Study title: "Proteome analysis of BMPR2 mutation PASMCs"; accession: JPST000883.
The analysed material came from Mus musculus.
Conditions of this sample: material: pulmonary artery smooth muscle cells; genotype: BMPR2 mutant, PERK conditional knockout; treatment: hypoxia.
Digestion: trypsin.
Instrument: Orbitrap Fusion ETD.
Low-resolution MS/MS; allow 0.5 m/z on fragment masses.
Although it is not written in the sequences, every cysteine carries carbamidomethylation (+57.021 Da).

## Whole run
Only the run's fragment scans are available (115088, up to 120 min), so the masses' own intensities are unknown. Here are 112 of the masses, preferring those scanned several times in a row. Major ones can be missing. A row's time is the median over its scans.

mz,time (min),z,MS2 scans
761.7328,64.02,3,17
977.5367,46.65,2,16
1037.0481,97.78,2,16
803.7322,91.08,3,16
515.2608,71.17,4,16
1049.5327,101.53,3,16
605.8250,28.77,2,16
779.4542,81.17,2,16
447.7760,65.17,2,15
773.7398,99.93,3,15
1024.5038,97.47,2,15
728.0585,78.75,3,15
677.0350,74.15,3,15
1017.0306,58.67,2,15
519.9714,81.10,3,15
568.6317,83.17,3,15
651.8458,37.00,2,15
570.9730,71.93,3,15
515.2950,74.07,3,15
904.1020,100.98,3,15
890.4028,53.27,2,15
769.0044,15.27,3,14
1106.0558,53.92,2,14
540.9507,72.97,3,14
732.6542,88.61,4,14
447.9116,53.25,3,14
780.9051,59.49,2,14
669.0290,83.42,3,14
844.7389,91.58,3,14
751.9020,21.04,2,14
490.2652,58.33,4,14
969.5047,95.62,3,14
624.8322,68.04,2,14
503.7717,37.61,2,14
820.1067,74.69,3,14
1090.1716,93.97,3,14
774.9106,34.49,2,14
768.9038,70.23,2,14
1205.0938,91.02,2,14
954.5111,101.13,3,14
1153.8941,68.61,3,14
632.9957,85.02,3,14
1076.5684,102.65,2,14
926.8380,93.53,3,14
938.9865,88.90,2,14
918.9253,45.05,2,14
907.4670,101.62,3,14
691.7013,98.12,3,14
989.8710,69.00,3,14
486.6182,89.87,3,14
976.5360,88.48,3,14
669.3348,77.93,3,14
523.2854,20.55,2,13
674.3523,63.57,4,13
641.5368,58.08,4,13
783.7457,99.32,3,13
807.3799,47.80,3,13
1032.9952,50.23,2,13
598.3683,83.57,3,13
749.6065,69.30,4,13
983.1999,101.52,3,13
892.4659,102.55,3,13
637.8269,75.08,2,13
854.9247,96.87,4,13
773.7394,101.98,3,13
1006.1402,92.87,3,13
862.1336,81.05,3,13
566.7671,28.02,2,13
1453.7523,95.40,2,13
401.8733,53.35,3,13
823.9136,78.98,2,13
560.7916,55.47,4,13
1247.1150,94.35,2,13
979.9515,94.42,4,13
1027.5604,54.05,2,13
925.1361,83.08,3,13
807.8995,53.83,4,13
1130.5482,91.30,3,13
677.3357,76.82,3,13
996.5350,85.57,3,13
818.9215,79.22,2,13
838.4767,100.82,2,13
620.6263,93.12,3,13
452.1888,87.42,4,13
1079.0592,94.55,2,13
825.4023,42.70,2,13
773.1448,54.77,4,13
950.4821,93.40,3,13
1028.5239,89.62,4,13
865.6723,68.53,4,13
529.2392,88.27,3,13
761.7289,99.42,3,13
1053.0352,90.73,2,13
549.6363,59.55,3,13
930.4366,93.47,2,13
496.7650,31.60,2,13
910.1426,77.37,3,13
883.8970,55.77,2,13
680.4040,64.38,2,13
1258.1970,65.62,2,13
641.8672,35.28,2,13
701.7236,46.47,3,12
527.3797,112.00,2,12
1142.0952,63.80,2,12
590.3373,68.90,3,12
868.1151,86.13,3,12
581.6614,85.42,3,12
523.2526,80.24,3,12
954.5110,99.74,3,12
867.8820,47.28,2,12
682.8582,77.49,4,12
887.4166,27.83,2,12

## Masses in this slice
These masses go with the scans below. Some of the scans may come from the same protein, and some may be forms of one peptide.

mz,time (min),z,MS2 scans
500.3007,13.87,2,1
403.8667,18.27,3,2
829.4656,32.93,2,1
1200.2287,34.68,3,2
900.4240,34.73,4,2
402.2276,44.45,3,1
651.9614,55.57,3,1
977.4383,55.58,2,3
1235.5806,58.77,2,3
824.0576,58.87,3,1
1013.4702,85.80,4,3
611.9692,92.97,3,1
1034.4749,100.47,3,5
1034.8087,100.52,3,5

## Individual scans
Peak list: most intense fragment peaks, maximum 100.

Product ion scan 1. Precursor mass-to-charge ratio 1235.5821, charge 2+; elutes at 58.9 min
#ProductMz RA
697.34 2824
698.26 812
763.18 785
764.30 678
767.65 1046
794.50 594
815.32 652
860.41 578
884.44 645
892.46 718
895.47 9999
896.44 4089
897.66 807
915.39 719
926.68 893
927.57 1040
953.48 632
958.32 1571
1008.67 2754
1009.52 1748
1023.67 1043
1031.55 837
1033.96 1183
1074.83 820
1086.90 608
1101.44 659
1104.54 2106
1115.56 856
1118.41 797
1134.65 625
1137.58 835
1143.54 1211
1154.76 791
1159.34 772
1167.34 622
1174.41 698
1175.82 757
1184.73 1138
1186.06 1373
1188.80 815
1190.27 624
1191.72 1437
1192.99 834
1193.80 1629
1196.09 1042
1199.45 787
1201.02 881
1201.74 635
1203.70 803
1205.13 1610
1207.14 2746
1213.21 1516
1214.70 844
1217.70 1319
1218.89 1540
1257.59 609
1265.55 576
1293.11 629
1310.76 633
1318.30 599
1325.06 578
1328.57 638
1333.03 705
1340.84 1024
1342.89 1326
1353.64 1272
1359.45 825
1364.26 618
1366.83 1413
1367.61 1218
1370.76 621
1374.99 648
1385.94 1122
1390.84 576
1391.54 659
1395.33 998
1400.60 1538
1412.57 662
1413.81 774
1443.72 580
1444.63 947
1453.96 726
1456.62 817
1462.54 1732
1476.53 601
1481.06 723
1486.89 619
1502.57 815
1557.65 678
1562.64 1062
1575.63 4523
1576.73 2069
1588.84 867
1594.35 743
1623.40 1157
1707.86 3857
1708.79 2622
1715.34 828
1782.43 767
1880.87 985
Peptide: ALGYWGDPEDTQELPTPEAAPGR
Estimated confidence: fairly confident
Also possible: none found
Source protein: E3 ubiquitin-protein ligase RNF149 (Rnf149, Q3U2C5)
Peak annotations: y7 697.34, y7 isotope 698.26, b7 763.18, b8 860.41, y9 895.47, y9 isotope 896.44, y10 1008.67, y10 isotope 1009.52, b10 1104.54, y11 1137.58, y21++ 1143.54, y12 1265.55, y13 1366.83, b13-H2O 1444.63, b13 1462.54, b14-H2O 1557.65, b14 1575.63, b14 isotope 1576.73, y16 1707.86, y16 isotope 1708.79

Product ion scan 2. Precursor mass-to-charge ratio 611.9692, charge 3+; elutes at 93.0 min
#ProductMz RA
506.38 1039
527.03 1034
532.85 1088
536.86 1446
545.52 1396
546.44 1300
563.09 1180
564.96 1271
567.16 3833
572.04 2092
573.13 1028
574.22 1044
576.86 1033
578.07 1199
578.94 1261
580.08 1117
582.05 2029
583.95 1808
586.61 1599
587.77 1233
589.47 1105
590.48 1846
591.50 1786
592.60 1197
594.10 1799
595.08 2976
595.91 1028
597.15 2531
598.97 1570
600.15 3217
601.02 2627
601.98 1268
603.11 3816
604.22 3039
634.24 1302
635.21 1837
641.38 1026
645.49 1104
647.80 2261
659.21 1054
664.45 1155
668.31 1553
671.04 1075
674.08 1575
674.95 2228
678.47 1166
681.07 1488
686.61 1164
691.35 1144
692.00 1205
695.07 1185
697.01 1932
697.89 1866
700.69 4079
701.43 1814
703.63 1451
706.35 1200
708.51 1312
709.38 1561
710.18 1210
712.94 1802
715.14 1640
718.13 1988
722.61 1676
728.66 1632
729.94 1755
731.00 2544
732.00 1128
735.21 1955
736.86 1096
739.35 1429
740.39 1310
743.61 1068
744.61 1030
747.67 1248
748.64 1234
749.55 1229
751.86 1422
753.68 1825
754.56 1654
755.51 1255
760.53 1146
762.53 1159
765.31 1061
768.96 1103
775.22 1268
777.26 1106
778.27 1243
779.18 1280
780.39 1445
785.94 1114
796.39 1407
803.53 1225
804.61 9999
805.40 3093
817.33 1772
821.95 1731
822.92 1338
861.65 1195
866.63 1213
Peptide: TPWRNPNCLAHSAPGR
Estimated confidence: fairly confident
Also possible: none found
Source protein: Uncharacterized protein (A830073O21Rik, Q3TQ61)
Peak annotations: no assignments

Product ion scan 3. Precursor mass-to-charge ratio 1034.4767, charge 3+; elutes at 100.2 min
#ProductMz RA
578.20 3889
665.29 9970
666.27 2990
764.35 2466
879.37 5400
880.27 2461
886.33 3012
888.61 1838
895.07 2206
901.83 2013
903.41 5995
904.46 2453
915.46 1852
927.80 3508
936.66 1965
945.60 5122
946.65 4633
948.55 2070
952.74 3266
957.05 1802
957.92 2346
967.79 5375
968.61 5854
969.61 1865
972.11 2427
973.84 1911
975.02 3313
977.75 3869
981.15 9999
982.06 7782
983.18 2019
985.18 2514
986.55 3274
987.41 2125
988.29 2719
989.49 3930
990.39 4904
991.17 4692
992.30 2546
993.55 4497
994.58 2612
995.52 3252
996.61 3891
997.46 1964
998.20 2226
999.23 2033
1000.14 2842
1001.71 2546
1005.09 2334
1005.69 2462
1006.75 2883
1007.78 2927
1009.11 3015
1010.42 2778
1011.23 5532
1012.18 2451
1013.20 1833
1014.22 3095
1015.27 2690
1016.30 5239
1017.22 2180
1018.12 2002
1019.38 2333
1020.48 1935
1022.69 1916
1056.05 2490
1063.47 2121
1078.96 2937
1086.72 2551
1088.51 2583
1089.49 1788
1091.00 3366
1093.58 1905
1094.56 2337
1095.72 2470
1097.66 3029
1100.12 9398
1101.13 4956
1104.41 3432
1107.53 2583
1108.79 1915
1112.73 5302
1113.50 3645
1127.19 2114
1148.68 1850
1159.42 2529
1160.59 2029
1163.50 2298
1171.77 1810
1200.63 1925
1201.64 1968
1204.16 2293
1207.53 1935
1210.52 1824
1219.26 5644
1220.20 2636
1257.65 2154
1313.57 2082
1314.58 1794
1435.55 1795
Peptide: LMSANASDLPLSIECFMNDIDVSGTMNR
Estimated confidence: fairly confident
Also possible: none found
Source protein: Heat shock 70 kDa protein 4 (Hspa4, Q61316)
Peak annotations: y5 578.20, y6 665.29, y6 isotope 666.27, y7 764.35, y8 879.37, y8 isotope 880.27, y15++ 895.07, b9 903.41, b9 isotope 904.46, b18++ 998.20, y19++ 1100.12, y10 1107.53, b12 1200.63, b22++ 1219.26, y22++ 1257.65, b13 1313.57, b13 isotope 1314.58

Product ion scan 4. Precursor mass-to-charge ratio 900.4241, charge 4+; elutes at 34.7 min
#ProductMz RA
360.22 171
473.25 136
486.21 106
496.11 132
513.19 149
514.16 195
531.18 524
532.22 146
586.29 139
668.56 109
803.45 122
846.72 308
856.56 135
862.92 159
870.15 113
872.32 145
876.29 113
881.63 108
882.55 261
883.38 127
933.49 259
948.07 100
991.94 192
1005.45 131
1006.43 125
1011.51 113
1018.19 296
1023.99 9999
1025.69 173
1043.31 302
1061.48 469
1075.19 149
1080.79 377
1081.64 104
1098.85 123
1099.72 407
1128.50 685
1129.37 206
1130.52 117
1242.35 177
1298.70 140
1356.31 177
Peptide: SESNLPSSSSSESGPHRPCLKEDAGEDTALLGAGR
Estimated confidence: fairly confident
Also possible: none found
Source protein: E3 ubiquitin-protein ligase RNF149 (Rnf149, Q3U2C5)
Peak annotations: b5 531.18, b5 isotope 532.22, y31+++ 1061.48, b31+++ 1080.79, b32+++ 1099.72, y33+++ 1128.50

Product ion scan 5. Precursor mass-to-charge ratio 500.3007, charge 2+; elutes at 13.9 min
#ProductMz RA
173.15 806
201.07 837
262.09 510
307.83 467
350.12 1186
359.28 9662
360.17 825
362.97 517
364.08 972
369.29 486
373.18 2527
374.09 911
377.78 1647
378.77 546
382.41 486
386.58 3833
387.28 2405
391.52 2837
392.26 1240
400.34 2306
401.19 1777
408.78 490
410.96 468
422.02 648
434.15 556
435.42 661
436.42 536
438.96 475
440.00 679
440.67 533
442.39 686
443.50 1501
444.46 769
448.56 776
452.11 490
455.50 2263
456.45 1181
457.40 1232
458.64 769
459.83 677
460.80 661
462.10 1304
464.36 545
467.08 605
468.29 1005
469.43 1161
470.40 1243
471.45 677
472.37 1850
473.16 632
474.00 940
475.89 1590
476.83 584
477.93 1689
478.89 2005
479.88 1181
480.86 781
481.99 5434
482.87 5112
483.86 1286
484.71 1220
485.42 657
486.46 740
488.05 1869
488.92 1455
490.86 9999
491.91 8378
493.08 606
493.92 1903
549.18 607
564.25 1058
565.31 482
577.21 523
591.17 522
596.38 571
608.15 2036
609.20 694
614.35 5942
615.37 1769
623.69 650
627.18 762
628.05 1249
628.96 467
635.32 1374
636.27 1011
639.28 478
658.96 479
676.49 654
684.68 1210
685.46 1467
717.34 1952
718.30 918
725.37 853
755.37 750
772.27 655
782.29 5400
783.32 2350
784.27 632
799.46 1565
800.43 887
Peptide: SLGQPIKTR
Estimated confidence: fairly confident
Also possible: none found
Source protein: Heat shock 70 kDa protein 4 (Hspa4, Q61316)
Peak annotations: a2 173.15, b2 201.07, y7++ 400.34, precursor-H2O++ 490.86, y5 614.35, y5 isotope 615.37, y7 799.46, y7 isotope 800.43

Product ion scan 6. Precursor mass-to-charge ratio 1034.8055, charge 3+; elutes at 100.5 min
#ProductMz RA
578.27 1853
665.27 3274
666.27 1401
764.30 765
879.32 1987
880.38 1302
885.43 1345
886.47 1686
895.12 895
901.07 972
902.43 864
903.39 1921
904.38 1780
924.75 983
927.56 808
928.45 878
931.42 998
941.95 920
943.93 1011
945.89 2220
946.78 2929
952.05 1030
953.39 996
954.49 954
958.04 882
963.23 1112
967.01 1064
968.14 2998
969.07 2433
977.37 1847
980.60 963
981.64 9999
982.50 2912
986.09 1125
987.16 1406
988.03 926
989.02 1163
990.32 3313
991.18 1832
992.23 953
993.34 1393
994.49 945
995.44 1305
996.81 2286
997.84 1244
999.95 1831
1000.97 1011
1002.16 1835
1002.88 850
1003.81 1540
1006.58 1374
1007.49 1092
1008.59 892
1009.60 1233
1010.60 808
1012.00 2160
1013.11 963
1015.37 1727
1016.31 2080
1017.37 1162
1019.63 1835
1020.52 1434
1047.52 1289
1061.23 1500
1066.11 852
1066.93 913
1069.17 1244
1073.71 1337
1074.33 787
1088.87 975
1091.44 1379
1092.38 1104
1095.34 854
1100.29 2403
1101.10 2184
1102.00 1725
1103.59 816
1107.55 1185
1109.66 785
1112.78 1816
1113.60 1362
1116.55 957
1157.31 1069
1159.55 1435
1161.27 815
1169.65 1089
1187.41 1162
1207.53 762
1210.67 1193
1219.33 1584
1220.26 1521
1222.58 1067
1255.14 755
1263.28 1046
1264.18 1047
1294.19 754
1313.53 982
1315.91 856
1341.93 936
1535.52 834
Against scan 3, the neutral mass is about 0.99 Da heavier. Recurring here: scan 3's b9, b13, y5, y6, y7, y8 and y10.
Peptide: LMSANASDLPLSIECFMN(deam)DIDVSGTMNR
Estimated confidence: leaning
Also possible: none found
Source protein: Heat shock 70 kDa protein 4 (Hspa4, Q61316), if the peptide is right
Peak annotations: y5 578.27, y6 665.27, y6 isotope 666.27, y7 764.30, y8 879.32, y8 isotope 880.38, b9-H2O 885.43, b9 903.39, y16++ 952.05, y17++ 995.44, y10 1107.55, y20++ 1157.31, y11 1222.58, b23++ 1263.28, b13 1313.53

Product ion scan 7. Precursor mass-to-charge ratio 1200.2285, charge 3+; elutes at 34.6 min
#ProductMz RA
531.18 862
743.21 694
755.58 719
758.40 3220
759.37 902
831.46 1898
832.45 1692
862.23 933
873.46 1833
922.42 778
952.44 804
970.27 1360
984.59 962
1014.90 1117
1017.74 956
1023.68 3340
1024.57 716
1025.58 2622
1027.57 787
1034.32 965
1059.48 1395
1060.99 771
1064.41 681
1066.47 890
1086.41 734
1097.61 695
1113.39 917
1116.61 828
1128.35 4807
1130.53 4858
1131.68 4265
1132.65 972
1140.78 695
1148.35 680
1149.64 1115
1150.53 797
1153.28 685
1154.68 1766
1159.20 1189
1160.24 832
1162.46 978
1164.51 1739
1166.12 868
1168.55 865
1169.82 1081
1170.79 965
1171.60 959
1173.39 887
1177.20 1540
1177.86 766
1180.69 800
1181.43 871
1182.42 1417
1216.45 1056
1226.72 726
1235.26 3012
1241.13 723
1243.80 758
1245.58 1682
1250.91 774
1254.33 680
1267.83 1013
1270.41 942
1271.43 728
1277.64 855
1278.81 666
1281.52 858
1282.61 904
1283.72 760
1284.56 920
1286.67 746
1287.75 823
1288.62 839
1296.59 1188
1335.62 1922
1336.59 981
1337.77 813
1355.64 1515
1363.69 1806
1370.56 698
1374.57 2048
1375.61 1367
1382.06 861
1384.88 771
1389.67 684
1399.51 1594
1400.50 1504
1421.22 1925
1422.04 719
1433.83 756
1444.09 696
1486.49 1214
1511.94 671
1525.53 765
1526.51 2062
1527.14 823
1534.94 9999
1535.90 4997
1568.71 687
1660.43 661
Peptide: SESNLPSSSSSESGPHRPCLKEDAGEDTALLGAGR
Estimated confidence: fairly confident
Also possible: none found
Source protein: E3 ubiquitin-protein ligase RNF149 (Rnf149, Q3U2C5)
Peak annotations: b5 531.18, y8 758.40, y8 isotope 759.37, y9 873.46, y19++ 1014.90, y30+++ 1023.68, y11 1059.48, y33+++ 1128.35, y12 1130.53, y12 isotope 1131.68, b22-H2O++ 1168.55, b23++ 1235.26, y13 1245.58, y26++ 1355.64, b26++ 1363.69, y14 1374.57, y14 isotope 1375.61, b27++ 1421.22, y29++ 1486.49, y30++ 1534.94

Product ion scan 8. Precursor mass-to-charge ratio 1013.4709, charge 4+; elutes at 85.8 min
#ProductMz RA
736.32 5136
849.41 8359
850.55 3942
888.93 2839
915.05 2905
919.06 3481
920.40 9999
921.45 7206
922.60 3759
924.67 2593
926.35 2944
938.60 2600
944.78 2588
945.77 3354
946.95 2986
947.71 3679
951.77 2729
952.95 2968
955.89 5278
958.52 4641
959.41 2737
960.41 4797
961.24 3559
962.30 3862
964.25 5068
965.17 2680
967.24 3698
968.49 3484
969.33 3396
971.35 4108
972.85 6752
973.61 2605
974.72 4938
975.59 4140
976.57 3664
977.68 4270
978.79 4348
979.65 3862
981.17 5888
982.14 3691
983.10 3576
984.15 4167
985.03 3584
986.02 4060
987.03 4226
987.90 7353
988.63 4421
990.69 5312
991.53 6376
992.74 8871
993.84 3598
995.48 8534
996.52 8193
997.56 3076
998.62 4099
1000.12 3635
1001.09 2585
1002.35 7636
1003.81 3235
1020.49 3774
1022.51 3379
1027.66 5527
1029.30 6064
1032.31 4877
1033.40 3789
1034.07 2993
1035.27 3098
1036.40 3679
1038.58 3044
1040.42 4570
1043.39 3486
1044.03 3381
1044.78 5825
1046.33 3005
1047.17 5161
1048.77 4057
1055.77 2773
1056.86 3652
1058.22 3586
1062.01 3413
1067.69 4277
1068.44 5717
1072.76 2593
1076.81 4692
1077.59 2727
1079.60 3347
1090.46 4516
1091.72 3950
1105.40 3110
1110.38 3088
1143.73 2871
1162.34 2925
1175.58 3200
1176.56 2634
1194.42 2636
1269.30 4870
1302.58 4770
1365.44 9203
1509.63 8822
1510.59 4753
Peptide: no confident match

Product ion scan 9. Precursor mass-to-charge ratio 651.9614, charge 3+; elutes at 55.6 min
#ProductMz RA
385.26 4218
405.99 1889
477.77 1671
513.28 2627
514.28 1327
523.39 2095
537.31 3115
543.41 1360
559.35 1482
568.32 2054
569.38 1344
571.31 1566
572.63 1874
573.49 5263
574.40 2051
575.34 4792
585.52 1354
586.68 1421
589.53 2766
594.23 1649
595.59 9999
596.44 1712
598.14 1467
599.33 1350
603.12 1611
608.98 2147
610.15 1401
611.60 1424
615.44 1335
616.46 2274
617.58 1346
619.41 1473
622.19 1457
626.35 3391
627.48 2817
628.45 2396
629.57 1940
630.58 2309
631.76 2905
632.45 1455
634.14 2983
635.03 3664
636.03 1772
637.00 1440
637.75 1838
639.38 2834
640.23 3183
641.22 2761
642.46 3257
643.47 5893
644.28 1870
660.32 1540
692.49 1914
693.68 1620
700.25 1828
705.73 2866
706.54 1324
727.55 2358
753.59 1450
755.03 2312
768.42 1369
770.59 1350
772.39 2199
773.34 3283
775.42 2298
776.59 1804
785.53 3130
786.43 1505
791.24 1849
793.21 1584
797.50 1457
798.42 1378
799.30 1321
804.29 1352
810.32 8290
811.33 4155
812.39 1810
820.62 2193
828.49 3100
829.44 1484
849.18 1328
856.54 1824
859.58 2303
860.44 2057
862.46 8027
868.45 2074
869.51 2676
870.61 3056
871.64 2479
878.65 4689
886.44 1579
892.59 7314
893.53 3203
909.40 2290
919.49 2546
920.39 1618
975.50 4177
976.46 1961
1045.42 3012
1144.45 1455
Peptide: GIDVDAENCAVCIENFK
Estimated confidence: confident
Also possible: none found
Source protein: E3 ubiquitin-protein ligase RNF149 (Rnf149, Q3U2C5)
Peak annotations: b4 385.26, b10++ 523.39, y4 537.31, b6 571.31, y11++ 692.49, b7 700.25, y13++ 785.53, y6 810.32, y6 isotope 811.33, y15++ 892.59, y7 909.40, b10 1045.42, b11 1144.45

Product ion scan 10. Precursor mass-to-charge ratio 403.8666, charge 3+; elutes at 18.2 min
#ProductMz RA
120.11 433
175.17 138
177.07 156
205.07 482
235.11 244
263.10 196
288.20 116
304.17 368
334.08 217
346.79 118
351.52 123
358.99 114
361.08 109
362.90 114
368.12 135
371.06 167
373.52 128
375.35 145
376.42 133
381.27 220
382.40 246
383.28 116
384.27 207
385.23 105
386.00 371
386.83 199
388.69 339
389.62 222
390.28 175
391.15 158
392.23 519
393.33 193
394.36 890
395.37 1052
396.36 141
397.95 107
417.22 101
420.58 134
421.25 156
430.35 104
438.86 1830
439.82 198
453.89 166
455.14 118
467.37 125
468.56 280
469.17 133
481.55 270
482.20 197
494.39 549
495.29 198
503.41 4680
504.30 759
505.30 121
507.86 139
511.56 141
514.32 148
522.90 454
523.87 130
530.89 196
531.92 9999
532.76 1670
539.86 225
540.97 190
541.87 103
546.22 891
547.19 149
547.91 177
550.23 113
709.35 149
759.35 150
Peptide: FGESSLREER
Estimated confidence: confident
Also possible: none found
Source protein: E3 ubiquitin-protein ligase RNF149 (Rnf149, Q3U2C5)
Peak annotations: b2 205.07, y2 304.17, b3 334.08, y6++ 395.37, y7++ 438.86, y8-H2O++ 494.39, y8++ 503.41, y9-H2O++ 522.90, y9++ 531.92

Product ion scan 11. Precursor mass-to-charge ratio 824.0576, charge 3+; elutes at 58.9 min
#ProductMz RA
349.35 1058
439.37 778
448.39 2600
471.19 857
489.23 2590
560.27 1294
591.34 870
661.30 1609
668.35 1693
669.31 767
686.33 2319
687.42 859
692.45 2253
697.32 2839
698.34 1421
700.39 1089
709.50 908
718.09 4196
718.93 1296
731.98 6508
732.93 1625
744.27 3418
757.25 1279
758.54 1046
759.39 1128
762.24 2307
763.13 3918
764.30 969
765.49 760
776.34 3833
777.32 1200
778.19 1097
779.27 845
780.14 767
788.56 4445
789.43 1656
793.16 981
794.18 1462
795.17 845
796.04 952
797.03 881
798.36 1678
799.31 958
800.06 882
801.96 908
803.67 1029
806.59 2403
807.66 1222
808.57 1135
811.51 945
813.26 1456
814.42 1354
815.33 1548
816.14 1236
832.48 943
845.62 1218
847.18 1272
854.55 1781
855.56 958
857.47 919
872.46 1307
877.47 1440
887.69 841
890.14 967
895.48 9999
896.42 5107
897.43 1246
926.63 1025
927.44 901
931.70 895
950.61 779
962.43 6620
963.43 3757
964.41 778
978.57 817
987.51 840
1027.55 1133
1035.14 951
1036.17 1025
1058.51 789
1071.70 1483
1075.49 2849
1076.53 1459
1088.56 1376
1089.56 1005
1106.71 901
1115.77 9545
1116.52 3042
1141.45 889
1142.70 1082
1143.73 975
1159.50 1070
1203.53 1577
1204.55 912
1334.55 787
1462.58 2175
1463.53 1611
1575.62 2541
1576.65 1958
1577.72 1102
Same neutral mass as scan 1, at another charge and at about the same time. Shared peaks include scan 1's b13, b14, y7 and y9.
Peptide: ALGYWGDPEDTQELPTPEAAPGR
Estimated confidence: fairly confident
Also possible: none found
Source protein: E3 ubiquitin-protein ligase RNF149 (Rnf149, Q3U2C5)
Peak annotations: y7++ 349.35, y9-H2O++ 439.37, y9++ 448.39, y5 471.19, b5 591.34, y7 697.32, y7 isotope 698.34, b13++ 731.98, b14++ 788.56, y8 798.36, y8 isotope 799.31, y16++ 854.55, y9 895.48, y9 isotope 896.42, b19++ 1036.17, b20++ 1071.70, b13 1462.58, b13 isotope 1463.53, b14 1575.62, b14 isotope 1576.65

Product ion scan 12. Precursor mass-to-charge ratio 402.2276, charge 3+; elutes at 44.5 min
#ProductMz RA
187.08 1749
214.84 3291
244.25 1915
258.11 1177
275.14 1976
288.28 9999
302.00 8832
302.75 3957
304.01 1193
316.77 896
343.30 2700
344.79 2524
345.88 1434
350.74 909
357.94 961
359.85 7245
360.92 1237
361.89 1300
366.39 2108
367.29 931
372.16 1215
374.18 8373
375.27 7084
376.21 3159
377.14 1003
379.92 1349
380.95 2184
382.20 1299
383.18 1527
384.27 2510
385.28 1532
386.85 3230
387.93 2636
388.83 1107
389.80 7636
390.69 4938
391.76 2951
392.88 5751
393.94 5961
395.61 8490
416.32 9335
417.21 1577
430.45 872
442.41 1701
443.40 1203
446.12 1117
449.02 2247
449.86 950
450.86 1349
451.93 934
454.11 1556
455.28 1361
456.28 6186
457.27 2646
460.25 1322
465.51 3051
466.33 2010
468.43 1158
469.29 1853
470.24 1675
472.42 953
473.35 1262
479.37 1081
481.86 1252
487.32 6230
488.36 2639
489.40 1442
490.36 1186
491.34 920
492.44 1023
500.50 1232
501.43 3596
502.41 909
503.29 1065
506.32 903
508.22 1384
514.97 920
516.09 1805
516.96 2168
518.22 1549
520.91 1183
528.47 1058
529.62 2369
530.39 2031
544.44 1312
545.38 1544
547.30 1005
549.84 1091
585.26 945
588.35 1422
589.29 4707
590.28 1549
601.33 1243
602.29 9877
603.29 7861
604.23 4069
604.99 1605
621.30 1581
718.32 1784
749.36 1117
Peptide: GREIFDLVQK
Estimated confidence: confident
Also possible: none found
Source protein: E3 ubiquitin-protein ligase RNF149 (Rnf149, Q3U2C5)
Peak annotations: y2 275.14, y5++ or b5++ 302.00, b6++ 359.85, y3 374.18, b7++ 416.32, b4 456.28, y4-H2O 469.29, y4 487.32, y4 isotope 488.36, y5 602.29, b6 718.32, y6 749.36

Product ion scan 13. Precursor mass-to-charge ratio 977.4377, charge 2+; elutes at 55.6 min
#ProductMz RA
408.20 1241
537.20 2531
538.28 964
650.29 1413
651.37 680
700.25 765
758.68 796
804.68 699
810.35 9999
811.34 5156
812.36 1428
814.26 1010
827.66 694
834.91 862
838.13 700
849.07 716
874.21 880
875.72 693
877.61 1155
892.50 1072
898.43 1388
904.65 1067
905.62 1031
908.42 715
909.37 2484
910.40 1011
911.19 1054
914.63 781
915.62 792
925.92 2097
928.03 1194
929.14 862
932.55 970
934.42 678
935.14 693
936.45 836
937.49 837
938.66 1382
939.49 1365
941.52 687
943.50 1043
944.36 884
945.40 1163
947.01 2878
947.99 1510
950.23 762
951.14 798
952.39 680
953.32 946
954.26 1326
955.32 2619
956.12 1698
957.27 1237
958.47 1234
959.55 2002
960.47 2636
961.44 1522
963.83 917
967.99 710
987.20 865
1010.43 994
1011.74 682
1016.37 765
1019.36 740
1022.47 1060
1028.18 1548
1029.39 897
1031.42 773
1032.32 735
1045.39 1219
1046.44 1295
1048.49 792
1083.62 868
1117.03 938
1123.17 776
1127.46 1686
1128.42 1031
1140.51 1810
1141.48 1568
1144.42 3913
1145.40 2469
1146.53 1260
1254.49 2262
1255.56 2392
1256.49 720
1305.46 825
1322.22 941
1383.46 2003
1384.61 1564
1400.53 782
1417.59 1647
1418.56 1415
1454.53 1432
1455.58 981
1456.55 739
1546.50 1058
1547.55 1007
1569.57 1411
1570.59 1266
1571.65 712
The same neutral mass as scan 9, in a different charge state and at about the same time. The peaks in common include scan 9's b7, b10, b11, y4, y6 and y7.
Peptide: GIDVDAENCAVCIENFK
Estimated confidence: confident
Also possible: none found
Source protein: E3 ubiquitin-protein ligase RNF149 (Rnf149, Q3U2C5)
Peak annotations: y3 408.20, y4 537.20, y4 isotope 538.28, y5 650.29, y5 isotope 651.37, b7 700.25, y6 810.35, y6 isotope 811.34, b8 814.26, y14++ 834.91, y7 909.37, y7 isotope 910.40, b10 1045.39, b11-NH3 1127.46, b11-NH3 isotope 1128.42, y9 1140.51, y9 isotope 1141.48, b11 1144.42, b11 isotope 1145.40, y10 1254.49, y11 1383.46, y11 isotope 1384.61, b13-NH3 1400.53, b13 1417.59, b13 isotope 1418.56, y12 1454.53, y12 isotope 1455.58, b14 1546.50, b14 isotope 1547.55, y13 1569.57, y13 isotope 1570.59

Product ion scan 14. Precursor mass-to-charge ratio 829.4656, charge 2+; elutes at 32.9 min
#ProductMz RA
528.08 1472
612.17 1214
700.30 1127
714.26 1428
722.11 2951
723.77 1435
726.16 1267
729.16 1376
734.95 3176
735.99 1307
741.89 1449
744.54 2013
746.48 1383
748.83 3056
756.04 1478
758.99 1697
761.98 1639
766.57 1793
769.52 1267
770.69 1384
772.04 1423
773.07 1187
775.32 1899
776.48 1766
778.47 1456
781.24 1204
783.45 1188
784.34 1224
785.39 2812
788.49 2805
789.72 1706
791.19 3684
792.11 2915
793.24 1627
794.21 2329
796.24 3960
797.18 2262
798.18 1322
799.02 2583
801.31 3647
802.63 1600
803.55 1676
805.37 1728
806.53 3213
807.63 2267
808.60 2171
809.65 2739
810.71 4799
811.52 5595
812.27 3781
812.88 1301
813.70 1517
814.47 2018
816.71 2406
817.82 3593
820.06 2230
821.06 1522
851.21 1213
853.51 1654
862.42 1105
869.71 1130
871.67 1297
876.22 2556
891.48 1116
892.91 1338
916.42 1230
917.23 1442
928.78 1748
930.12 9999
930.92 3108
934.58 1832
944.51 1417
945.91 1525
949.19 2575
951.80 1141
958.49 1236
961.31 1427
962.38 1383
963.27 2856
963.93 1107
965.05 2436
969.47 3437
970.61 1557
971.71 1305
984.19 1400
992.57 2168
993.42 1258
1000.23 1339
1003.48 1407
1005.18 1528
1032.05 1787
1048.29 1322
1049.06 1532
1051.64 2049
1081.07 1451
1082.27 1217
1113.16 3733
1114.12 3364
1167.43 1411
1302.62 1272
Peptide: GIGKGSSAADKVVAEIR
Estimated confidence: fairly confident
Also possible: none found
Source protein: Peroxisomal multifunctional enzyme type 2 (Hsd17b4, P51660)
Peak annotations: y16++ 801.31, y7 814.47, y13 1302.62

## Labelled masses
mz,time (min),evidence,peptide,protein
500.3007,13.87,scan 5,SLGQPIKTR,Hspa4
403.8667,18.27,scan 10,FGESSLREER,Rnf149
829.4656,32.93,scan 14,GIGKGSSAADKVVAEIR,Hsd17b4
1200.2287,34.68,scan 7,SESNLPSSSSSESGPHRPCLKEDAGEDTALLGAGR,Rnf149
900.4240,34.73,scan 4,SESNLPSSSSSESGPHRPCLKEDAGEDTALLGAGR,Rnf149
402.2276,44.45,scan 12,GREIFDLVQK,Rnf149
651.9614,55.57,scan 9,GIDVDAENCAVCIENFK,Rnf149
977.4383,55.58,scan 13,GIDVDAENCAVCIENFK,Rnf149
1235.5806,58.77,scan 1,ALGYWGDPEDTQELPTPEAAPGR,Rnf149
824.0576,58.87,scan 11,ALGYWGDPEDTQELPTPEAAPGR,Rnf149
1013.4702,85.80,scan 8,unknown,-
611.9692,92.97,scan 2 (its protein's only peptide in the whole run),TPWRNPNCLAHSAPGR,Uncharacterized protein (Q3TQ61) (rests on one peptide)
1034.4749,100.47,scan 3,LMSANASDLPLSIECFMNDIDVSGTMNR,Hspa4
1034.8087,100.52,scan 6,LMSANASDLPLSIECFMN(deam)DIDVSGTMNR (uncertain),"Hspa4, if the peptide is right"

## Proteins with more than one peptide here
- Scans 1, 4, 7, 9, 10, 11, 12 and 13: 5 peptides of E3 ubiquitin-protein ligase RNF149 (Rnf149, Q3U2C5). These scans cover residues 63-72, 164-173, 257-273, 312-334 and 350-384 of its 394 residues.
- Scans 3 and 5: 2 peptides of Heat shock 70 kDa protein 4 (Hspa4, Q61316). These scans cover residues 276-303 and 681-689 of its 841 residues. Scan 6 may belong here too.